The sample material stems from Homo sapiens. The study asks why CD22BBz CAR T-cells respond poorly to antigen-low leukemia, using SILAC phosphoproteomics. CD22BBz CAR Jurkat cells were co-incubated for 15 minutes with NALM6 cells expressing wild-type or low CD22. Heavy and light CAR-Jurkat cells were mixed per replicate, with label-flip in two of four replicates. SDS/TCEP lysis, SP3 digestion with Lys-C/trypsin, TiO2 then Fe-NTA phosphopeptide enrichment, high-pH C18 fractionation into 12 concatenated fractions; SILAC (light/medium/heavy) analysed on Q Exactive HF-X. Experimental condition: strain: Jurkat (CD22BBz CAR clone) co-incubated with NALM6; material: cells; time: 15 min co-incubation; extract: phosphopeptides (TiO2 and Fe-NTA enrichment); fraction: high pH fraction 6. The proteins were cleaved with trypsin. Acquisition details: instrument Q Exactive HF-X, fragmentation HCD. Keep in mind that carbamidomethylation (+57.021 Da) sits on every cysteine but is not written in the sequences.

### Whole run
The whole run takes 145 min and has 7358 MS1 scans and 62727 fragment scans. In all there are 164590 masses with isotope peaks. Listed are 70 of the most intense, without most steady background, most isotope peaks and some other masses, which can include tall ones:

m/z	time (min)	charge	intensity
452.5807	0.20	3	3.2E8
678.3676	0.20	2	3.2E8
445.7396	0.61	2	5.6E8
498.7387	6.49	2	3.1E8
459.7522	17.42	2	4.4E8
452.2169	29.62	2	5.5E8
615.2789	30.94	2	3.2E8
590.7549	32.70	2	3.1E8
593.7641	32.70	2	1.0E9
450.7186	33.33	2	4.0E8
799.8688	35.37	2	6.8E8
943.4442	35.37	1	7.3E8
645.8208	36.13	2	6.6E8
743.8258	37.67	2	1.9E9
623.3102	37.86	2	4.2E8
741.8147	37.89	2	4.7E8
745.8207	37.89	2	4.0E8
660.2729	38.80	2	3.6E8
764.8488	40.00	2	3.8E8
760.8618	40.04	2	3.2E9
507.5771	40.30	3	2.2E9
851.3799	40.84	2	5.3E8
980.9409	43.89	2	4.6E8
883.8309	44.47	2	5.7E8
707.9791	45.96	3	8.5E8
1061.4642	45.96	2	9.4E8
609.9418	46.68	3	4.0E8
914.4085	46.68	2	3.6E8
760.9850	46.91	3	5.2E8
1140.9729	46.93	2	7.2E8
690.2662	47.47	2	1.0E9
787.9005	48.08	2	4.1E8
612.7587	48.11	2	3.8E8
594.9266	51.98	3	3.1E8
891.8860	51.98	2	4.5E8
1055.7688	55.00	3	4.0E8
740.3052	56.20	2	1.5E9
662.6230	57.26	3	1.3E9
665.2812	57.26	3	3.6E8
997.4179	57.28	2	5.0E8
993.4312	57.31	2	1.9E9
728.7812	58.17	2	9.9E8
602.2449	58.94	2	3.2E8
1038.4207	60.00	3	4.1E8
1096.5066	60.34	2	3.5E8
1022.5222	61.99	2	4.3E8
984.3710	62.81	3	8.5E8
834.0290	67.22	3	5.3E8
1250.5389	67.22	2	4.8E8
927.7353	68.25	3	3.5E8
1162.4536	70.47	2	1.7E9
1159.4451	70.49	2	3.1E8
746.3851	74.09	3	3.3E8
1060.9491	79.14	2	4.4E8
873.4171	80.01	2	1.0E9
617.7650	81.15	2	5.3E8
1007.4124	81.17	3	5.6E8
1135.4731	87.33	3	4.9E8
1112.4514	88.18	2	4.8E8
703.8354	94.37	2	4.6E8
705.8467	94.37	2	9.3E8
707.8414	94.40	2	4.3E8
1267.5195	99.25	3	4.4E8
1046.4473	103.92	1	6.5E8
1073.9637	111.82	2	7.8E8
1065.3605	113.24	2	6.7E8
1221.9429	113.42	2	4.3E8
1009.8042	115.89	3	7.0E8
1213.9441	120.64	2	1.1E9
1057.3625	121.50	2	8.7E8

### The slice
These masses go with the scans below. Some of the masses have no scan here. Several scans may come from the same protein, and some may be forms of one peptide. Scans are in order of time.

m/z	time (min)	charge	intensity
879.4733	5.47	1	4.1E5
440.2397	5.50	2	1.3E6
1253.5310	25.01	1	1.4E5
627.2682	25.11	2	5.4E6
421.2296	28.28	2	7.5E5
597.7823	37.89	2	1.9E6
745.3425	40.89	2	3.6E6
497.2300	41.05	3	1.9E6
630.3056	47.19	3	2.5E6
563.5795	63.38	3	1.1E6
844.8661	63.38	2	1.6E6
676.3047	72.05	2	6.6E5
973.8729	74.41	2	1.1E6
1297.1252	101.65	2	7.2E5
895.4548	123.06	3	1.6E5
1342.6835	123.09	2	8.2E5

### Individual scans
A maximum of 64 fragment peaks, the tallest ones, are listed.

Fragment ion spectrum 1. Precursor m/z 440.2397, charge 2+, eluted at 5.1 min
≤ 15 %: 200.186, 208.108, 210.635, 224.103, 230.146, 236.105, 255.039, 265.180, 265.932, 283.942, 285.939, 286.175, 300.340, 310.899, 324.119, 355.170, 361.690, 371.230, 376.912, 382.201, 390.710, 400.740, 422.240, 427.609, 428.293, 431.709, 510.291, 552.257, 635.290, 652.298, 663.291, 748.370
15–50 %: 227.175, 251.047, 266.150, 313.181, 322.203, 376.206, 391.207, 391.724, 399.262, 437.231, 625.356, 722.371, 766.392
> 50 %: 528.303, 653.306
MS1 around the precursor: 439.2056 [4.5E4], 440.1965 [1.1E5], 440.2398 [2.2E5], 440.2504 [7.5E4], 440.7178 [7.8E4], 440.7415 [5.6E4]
Putative peptide: LLTDDGNK(+4.03), 0.99
Protein: 26S proteasome non-ATPase regulatory subunit 2 (PSMD2, Q13200)
What each peak is:
y2 265.180
y3 322.203
y4 437.231
y5 552.257
y6 653.306
y7 766.392
b2 227.175
y6-H2O 635.290
y7-H2O 748.370

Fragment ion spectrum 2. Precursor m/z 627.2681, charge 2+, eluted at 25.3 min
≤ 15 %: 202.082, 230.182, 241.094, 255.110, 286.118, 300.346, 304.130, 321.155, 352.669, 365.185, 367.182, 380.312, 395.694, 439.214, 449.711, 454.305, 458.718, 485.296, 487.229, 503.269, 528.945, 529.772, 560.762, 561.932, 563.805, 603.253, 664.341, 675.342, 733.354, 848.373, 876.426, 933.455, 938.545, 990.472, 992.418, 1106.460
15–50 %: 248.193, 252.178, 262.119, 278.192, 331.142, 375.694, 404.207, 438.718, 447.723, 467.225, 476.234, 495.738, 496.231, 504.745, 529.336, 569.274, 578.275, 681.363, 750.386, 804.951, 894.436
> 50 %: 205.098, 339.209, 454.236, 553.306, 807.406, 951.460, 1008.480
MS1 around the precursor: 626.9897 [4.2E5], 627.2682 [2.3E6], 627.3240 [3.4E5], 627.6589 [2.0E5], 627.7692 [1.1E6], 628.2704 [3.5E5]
Putative peptide: FGGSGS(+79.97)QVDSAR(+6.02), 0.99
Protein: 26S proteasome non-ATPase regulatory subunit 2 (PSMD2, Q13200)
What each peak is:
y2 252.178
y3 339.209
y4 454.236
y5 553.306
y6 681.363
y9 992.418
y11 1106.460
b2 205.098
b3 262.119
y6-NH3 664.341
y7-H3PO4 750.386
y7-H3PO4^2 375.694
y8-H3PO4 807.406
y8-H3PO4^2 404.207
y9-H3PO4 894.436
y9-H3PO4^2 447.723
y10-H3PO4 951.460
y10-H3PO4^2 476.234
y11-H3PO4 1008.480
y11-H3PO4^2 504.745
b4-H2O 331.142
b7-H3PO4 603.253
parent-H3PO4^2 578.275
internal GGS 202.082

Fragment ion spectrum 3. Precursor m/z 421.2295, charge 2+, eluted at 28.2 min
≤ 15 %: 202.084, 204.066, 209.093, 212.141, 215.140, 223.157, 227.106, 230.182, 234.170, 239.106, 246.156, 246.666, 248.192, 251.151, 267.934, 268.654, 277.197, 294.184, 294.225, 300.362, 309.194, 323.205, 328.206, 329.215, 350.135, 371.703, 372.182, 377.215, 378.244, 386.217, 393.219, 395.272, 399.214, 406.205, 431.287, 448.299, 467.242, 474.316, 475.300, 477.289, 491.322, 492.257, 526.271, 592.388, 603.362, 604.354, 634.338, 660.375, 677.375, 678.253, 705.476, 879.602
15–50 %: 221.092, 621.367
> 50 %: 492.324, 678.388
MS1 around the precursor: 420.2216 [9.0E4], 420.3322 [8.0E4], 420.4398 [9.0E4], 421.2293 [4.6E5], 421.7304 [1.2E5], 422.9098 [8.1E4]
Putative peptide: YGEPTLR(+6.02), 0.99
Protein: 26S proteasome non-ATPase regulatory subunit 2 (PSMD2, Q13200)
What each peak is:
y2 294.225
y3 395.272
y4 492.324
y4^2 246.666
y5 621.367
y6 678.388
b2 221.092
b3 350.135
y2-NH3 277.197
y3-NH3 378.244
y4-H2O 474.316
y4-NH3 475.300
y5-H2O 603.362
y6-H2O 660.375
internal TL 215.140

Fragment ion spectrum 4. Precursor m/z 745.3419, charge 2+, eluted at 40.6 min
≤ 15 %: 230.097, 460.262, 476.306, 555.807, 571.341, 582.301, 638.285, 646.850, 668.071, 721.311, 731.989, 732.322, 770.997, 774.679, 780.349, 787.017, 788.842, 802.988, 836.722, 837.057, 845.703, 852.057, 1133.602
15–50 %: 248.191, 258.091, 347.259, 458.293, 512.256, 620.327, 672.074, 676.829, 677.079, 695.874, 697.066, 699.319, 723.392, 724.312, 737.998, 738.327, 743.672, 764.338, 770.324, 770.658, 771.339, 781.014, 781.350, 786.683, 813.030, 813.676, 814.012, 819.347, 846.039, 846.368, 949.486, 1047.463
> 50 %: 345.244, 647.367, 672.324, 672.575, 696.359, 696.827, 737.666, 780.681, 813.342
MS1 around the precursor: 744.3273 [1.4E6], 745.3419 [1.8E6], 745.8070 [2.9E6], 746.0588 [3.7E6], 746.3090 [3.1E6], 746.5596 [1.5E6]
Putative peptide: IDS(+79.97)R(+6.02)PPS(+79.97)PEPPK(+4.03), 0.99
Protein: Zinc finger homeobox protein 3 (ZFHX3, Q15911)
What each peak is:
y2 248.191
y3 345.244
y5 571.341
y6 738.327
y6-NH3 721.311
y10-H3PO4^2 582.301
b4-H3PO4 460.262
b9-H3PO4 1047.463
parent-H3PO4^2 696.359

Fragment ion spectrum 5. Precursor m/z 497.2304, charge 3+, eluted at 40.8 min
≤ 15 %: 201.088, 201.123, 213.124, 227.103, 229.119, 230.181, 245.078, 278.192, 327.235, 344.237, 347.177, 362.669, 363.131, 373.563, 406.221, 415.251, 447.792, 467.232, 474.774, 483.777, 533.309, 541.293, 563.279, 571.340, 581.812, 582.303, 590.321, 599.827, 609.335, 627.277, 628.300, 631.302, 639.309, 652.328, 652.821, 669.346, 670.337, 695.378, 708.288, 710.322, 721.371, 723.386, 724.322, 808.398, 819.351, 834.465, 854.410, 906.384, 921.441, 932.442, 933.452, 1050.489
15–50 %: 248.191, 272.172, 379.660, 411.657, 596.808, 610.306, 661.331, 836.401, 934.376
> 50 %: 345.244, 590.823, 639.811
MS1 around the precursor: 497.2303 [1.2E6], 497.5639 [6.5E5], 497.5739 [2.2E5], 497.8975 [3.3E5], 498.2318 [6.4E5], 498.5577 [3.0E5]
The same neutral mass as scan 4, at another charge and at about the same time. The peaks in common include scan 4's y2, y3 and y5.
Putative peptide: IDS(+79.97)R(+6.02)PPS(+79.97)PEPPK(+4.03), 0.99
Protein: Zinc finger homeobox protein 3 (ZFHX3, Q15911)
What each peak is:
y2 248.191
y3 345.244
y5 571.340
y8 932.442
b2 229.119
y2-H2O 230.181
y3-H2O 327.235
y8-H3PO4 834.465
y10-H3PO4^2 582.303
y11-H3PO4^2 639.811
a2 201.123

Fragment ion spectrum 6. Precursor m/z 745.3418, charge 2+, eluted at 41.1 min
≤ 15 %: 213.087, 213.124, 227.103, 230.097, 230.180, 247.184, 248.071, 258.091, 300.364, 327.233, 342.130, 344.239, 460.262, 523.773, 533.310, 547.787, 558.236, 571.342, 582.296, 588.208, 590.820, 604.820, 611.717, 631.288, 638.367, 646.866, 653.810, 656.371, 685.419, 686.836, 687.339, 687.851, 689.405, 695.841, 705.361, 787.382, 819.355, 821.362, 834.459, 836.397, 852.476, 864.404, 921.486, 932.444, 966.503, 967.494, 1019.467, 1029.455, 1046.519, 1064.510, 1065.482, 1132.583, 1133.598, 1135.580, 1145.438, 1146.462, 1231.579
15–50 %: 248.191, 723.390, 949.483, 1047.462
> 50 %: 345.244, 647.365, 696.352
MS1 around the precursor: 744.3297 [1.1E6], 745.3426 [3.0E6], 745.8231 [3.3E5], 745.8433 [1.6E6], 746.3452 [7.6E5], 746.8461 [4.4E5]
The same precursor as scan 4 and at about the same time. The peaks in common include scan 4's y2, y3 and y5.
Putative peptide: IDS(+79.97)R(+6.02)PPS(+79.97)PEPPK(+4.03), 0.99
Protein: Zinc finger homeobox protein 3 (ZFHX3, Q15911)
What each peak is:
y2 248.191
y3 345.244
y5 571.342
y8 932.444
y9^2 547.787
y10^2 631.288
b4 558.236
b9 1145.438
y2-H2O 230.180
y3-H2O 327.233
y10-H3PO4^2 582.296
b4-H3PO4 460.262
b7-H3PO4 821.362
b9-H3PO4 1047.462
parent-H3PO4^2 696.352
internal PE 227.103
internal PPS(+79.97)PE 588.208

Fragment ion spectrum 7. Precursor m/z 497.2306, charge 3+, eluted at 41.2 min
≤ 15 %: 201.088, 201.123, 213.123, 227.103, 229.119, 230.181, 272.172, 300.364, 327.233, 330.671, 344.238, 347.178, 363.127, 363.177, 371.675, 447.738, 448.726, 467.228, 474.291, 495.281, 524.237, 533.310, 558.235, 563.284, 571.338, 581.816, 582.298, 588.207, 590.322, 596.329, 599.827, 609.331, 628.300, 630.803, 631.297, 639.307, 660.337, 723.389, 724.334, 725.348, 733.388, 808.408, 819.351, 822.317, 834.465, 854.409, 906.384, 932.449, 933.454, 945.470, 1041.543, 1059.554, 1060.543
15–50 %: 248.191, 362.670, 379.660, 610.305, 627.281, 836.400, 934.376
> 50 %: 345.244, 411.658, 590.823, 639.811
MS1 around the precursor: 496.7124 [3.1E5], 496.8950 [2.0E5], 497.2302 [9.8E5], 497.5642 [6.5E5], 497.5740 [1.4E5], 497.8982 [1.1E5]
Same precursor as scan 5 and at about the same time. The peaks in common include that scan's b2, y2, y3, y5 and y8.
Putative peptide: IDS(+79.97)R(+6.02)PPS(+79.97)PEPPK(+4.03), 0.99
Protein: Zinc finger homeobox protein 3 (ZFHX3, Q15911)
What each peak is:
y2 248.191
y3 345.244
y4 474.291
y5 571.338
y8 932.449
y10^2 631.297
b2 229.119
b4 558.235
y2-H2O 230.181
y3-H2O 327.233
y8-H3PO4 834.465
y10-H3PO4^2 582.298
y11-H3PO4^2 639.811
b9-H3PO4^2 524.237
a2 201.123
internal PPS(+79.97)PE 588.207

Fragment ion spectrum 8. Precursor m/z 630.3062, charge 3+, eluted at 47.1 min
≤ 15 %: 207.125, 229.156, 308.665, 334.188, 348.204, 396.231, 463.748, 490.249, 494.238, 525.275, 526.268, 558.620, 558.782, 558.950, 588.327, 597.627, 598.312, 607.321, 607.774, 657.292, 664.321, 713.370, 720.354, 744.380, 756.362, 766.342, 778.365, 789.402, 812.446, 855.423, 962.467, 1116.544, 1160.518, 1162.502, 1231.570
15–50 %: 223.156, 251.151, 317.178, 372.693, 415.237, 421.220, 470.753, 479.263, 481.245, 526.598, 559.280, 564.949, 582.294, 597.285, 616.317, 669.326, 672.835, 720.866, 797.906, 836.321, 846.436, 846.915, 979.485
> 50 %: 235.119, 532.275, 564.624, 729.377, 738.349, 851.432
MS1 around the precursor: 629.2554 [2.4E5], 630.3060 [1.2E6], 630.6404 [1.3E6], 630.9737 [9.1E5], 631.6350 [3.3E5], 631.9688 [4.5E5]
Putative peptide: VPHLIDHQIS(+79.97)SGENTR(+6.02), 0.95
Protein: SR-related and CTD-associated factor 8 (SCAF8, Q9UPN6)
What each peak is:
y3 396.231
y4 525.275
y5 582.294
y6 669.326
y7 836.321
y10^2 607.774
y13^2 778.365
y15^3 597.285
b3 334.188
b7 812.446
b8^2 470.753
y7-H3PO4 738.349
y8-H3PO4 851.432
y9-H3PO4 979.485
y9-H3PO4^2 490.249
y10-H3PO4 1116.544
y10-H3PO4^2 558.782
y11-H3PO4 1231.570
y12-H3PO4^2 672.835
y13-H3PO4^2 729.377
y14-H3PO4^2 797.906
y15-H3PO4^2 846.436
internal PH-CO 207.125
internal HL-CO 223.156
internal PH 235.119
internal HL 251.151
internal PHL 348.204
internal HLID 479.263
internal IDHQ 494.238
internal PHLIDH 713.370

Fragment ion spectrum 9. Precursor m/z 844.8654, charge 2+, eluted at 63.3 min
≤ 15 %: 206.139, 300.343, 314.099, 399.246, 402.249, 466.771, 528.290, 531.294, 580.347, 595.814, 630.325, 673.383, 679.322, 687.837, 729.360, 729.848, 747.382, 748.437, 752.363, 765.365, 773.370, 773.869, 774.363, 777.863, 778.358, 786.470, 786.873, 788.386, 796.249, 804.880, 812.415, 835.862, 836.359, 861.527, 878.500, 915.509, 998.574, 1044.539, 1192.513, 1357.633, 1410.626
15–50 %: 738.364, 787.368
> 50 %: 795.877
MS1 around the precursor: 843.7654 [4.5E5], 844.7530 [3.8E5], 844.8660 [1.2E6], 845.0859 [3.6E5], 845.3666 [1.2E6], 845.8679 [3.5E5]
Putative peptide: DTDS(+79.97)EEEIR(+6.02)EAFR(+6.02), 0.99
Protein: Calmodulin-1 (CALM1, P0DP23)
What each peak is:
y3 399.246
y4 528.290
y6^2 402.249
y7^2 466.771
y8^2 531.294
y9^2 595.814
y10 1357.633
y10^2 679.322
y5-NH3 673.383
y6-NH3 786.470
y7-NH3 915.509
y8-NH3 1044.539
y10-H3PO4^2 630.325
y11-H3PO4^2 687.837
y12-H3PO4^2 738.364
y12-H2O^2 778.358
b3-H2O 314.099
b10-H3PO4 1192.513
b12-H3PO4 1410.626
parent-H3PO4^2 795.877
parent-H2O^2 835.862
parent-NH3^2 836.359

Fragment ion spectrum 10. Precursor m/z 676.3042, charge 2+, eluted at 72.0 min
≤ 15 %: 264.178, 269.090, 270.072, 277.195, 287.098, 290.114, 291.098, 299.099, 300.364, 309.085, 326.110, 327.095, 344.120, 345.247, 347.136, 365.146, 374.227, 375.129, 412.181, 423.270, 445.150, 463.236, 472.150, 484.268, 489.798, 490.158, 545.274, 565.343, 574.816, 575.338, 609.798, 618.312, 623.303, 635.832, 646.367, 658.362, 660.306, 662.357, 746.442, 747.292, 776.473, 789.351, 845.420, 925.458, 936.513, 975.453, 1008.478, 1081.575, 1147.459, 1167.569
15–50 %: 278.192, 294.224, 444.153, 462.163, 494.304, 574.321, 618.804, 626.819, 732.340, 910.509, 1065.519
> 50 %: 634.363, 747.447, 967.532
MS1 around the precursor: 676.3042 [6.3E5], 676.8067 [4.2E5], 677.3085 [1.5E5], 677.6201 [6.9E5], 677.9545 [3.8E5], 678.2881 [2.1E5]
Putative peptide: DGNGYIS(+79.97)AAELR(+6.02), 0.99
Protein: Calmodulin-1 (CALM1, P0DP23)
What each peak is:
y2 294.224
y3 423.270
y4 494.304
y5 565.343
y6 732.340
y7 845.420
y8 1008.478
y9 1065.519
b3 287.098
b4 344.120
y2-NH3 277.195
y6-H3PO4 634.363
y7-H3PO4 747.447
y7-H3PO4^2 374.227
y8-H3PO4 910.509
y9-H3PO4 967.532
y9-H3PO4^2 484.268
y10-H3PO4 1081.575
b3-H2O 269.090
b3-NH3 270.072
b4-H2O 326.110
b4-NH3 327.095
b5-NH3 490.158
internal YIS(+79.97) 444.153

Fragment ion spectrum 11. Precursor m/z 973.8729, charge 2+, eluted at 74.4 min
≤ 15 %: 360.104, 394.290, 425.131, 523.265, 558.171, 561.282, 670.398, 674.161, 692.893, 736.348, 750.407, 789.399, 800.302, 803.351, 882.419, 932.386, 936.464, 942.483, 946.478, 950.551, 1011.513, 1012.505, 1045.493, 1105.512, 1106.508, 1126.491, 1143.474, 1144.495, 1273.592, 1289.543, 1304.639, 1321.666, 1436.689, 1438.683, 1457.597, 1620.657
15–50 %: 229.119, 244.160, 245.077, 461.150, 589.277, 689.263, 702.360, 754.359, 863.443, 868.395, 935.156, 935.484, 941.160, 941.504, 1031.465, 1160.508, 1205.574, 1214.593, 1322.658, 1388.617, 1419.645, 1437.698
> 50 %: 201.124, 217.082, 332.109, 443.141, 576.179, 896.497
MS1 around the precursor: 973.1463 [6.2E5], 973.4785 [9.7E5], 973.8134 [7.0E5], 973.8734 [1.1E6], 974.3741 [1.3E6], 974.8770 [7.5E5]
Putative peptide: DIYDK(+4.03)DNYELDEDT(+79.97)D, 0.99
Protein: Zinc finger MYM-type protein 2 (ZMYM2, Q9UBW7)
What each peak is:
y5 674.161
b2 229.119
b6 754.359
b7 868.395
b8 1031.465
b9 1160.508
b10 1273.592
b11 1388.617
y2-H3PO4 217.082
y3-H3PO4 332.109
y4-H3PO4 461.150
y5-H3PO4 576.179
y6-H3PO4 689.263
y12-H3PO4 1457.597
y13-H3PO4 1620.657
b6-H2O 736.348
b9-NH3 1143.474
a2 201.124
internal DE 245.077
internal DED 360.104

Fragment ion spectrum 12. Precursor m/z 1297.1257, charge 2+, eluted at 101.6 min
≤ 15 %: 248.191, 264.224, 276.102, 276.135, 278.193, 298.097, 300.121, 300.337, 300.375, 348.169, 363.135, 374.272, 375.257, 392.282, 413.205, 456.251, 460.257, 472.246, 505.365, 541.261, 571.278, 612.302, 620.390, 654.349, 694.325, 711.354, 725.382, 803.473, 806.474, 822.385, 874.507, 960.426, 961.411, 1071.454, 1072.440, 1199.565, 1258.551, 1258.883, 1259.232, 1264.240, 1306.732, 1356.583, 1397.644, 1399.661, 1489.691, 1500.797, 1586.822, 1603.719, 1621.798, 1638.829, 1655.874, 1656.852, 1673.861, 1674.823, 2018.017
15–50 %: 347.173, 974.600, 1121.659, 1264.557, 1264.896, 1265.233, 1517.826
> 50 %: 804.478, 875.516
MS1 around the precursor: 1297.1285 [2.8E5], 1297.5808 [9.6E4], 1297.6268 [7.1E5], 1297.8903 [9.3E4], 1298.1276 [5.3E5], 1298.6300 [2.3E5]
Putative peptide: FQALSM(+15.99)QSS(+79.97)PNGQFVAPSDIQLK(+4.03), 0.80 or FQALSM(+15.99)QS(+79.97)SPNGQFVAPSDIQLK(+4.03), 0.15
Positional isomers that this scan does not fully resolve.
Protein: Zinc finger MYM-type protein 2 (ZMYM2, Q9UBW7)
What each peak is, taking the likeliest candidate:
y2 264.224
y3 392.282
y4 505.365
y5 620.390
y7 804.478
y8 875.516
y10 1121.659
y12 1306.732
y14 1517.826
b2 276.135
b3 347.173
b4 460.257
b6 694.325
b7 822.385
y3-H2O 374.272
y3-NH3 375.257
y14-NH3 1500.797
internal M(+15.99)Q 276.102
internal PSD 300.121
internal SM(+15.99)Q 363.135
internal PSDI 413.205
internal PSDIQ 541.261
internal PSDIQL 654.349

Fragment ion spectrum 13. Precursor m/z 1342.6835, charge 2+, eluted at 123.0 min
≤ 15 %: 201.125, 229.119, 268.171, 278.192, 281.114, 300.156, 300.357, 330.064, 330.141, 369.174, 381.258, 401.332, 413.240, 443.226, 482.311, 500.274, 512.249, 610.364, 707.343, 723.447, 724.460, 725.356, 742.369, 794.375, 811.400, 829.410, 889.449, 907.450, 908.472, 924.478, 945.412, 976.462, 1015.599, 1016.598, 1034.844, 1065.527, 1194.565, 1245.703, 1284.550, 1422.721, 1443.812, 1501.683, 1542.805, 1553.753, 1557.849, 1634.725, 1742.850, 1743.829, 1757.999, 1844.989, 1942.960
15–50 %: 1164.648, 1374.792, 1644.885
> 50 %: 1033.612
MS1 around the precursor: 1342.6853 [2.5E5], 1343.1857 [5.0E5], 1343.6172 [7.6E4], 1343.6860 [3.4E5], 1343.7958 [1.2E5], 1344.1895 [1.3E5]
Putative peptide: DLALSNQSISNS(+79.97)PLMPNVLQTLSR(+6.02), 0.99
Protein: Zinc finger homeobox protein 3 (ZFHX3, Q15911)
What each peak is:
y2 268.171
y3 381.258
y4 482.311
y5 610.364
y6 723.447
y9 1033.612
y10 1164.648
y12 1374.792
y15 1742.850
y17 1942.960
b2 229.119
b3 300.156
b4 413.240
b5 500.274
b7 742.369
b8 829.410
y9-H2O 1015.599
y9-NH3 1016.598
y13-H3PO4 1443.812
y14-H3PO4 1557.849
y15-H3PO4 1644.885
y17-H3PO4 1844.989
b7-NH3 725.356
b8-H2O 811.400
b9-H2O 924.478
b14-H3PO4 1422.721
b15-H3PO4 1553.753
b15-NH3 1634.725
a2 201.125
internal SNQ 330.141
internal LSNQ 443.226

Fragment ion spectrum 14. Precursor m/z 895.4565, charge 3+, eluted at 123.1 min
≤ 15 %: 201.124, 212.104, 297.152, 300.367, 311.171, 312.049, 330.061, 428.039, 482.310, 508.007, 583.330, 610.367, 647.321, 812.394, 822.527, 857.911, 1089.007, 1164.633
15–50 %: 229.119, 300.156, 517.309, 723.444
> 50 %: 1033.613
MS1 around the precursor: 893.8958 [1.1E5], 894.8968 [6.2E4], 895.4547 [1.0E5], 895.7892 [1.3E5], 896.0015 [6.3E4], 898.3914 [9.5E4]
Same neutral mass as scan 13, in a different charge state and at about the same time. Shared peaks include that scan's b2, b3, y4, y5, y6, y9 and y10.
Putative peptide: DLALSNQSISNS(+79.97)PLMPNVLQTLSR(+6.02), 0.55 or DLALSNQSIS(+79.97)NSPLMPNVLQTLSR(+6.02), 0.10 or DLALSNQS(+79.97)ISNSPLMPNVLQTLSR(+6.02), 0.10 or DLALS(+79.97)NQSISNSPLMPNVLQTLSR(+6.02), 0.10
Positional isomers that this scan does not fully resolve.
Protein: Zinc finger homeobox protein 3 (ZFHX3, Q15911)
What each peak is, taking the likeliest candidate:
y4 482.310
y5 610.367
y6 723.444
y7 822.527
y9 1033.613
y9^2 517.309
y10 1164.633
b2 229.119
b3 300.156
b8-NH3 812.394
a2 201.124
internal PN 212.104
internal PNV 311.171

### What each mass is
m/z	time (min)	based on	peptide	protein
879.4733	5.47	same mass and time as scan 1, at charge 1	LLTDDGNK(+4.03)	PSMD2
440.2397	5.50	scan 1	LLTDDGNK(+4.03)	PSMD2
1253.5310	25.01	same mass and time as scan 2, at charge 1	FGGSGS(+79.97)QVDSAR(+6.02)	PSMD2
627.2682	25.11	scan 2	FGGSGS(+79.97)QVDSAR(+6.02)	PSMD2
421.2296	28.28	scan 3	YGEPTLR(+6.02)	PSMD2
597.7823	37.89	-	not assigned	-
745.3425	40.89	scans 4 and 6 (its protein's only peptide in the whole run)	IDS(+79.97)R(+6.02)PPS(+79.97)PEPPK(+4.03)	ZFHX3 (rests on one peptide)
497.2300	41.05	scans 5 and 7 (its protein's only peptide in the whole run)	IDS(+79.97)R(+6.02)PPS(+79.97)PEPPK(+4.03)	ZFHX3 (rests on one peptide)
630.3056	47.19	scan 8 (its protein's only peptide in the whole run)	VPHLIDHQIS(+79.97)SGENTR(+6.02)	SCAF8 (rests on one peptide)
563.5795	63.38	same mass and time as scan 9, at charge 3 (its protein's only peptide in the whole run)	DTDS(+79.97)EEEIR(+6.02)EAFR(+6.02)	CALM1 (rests on one peptide)
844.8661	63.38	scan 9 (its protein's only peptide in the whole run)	DTDS(+79.97)EEEIR(+6.02)EAFR(+6.02)	CALM1 (rests on one peptide)
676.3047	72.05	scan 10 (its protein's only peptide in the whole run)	DGNGYIS(+79.97)AAELR(+6.02)	CALM1 (rests on one peptide)
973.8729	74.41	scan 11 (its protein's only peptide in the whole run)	DIYDK(+4.03)DNYELDEDT(+79.97)D	ZMYM2 (rests on one peptide)
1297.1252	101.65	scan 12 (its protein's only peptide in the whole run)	FQALSM(+15.99)QSS(+79.97)PNGQFVAPSDIQLK(+4.03) (site uncertain)	ZMYM2 (rests on one peptide)
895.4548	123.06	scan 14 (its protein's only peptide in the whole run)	DLALSNQSISNS(+79.97)PLMPNVLQTLSR(+6.02) (site uncertain)	ZFHX3 (rests on one peptide)
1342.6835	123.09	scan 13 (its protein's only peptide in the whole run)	DLALSNQSISNS(+79.97)PLMPNVLQTLSR(+6.02)	ZFHX3 (rests on one peptide)

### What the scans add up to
- Scans 1, 2 and 3: 3 peptides of 26S proteasome non-ATPase regulatory subunit 2 (PSMD2, Q13200). These scans cover residues 358-369, 390-397 and 681-687 of its 908 residues.
- Scans 4, 5, 6, 7, 13 and 14: 2 peptides of Zinc finger homeobox protein 3 (ZFHX3, Q15911). These scans cover residues 522-545 and 2224-2235 of its 3703 residues.
- Scans 9 and 10: 2 peptides of Calmodulin-1 (CALM1, P0DP23). These scans cover residues 79-91 and 96-107 of its 149 residues.
- Scans 11 and 12: 2 peptides of Zinc finger MYM-type protein 2 (ZMYM2, Q9UBW7). These scans cover residues 616-638 and 1363-1377 of its 1377 residues.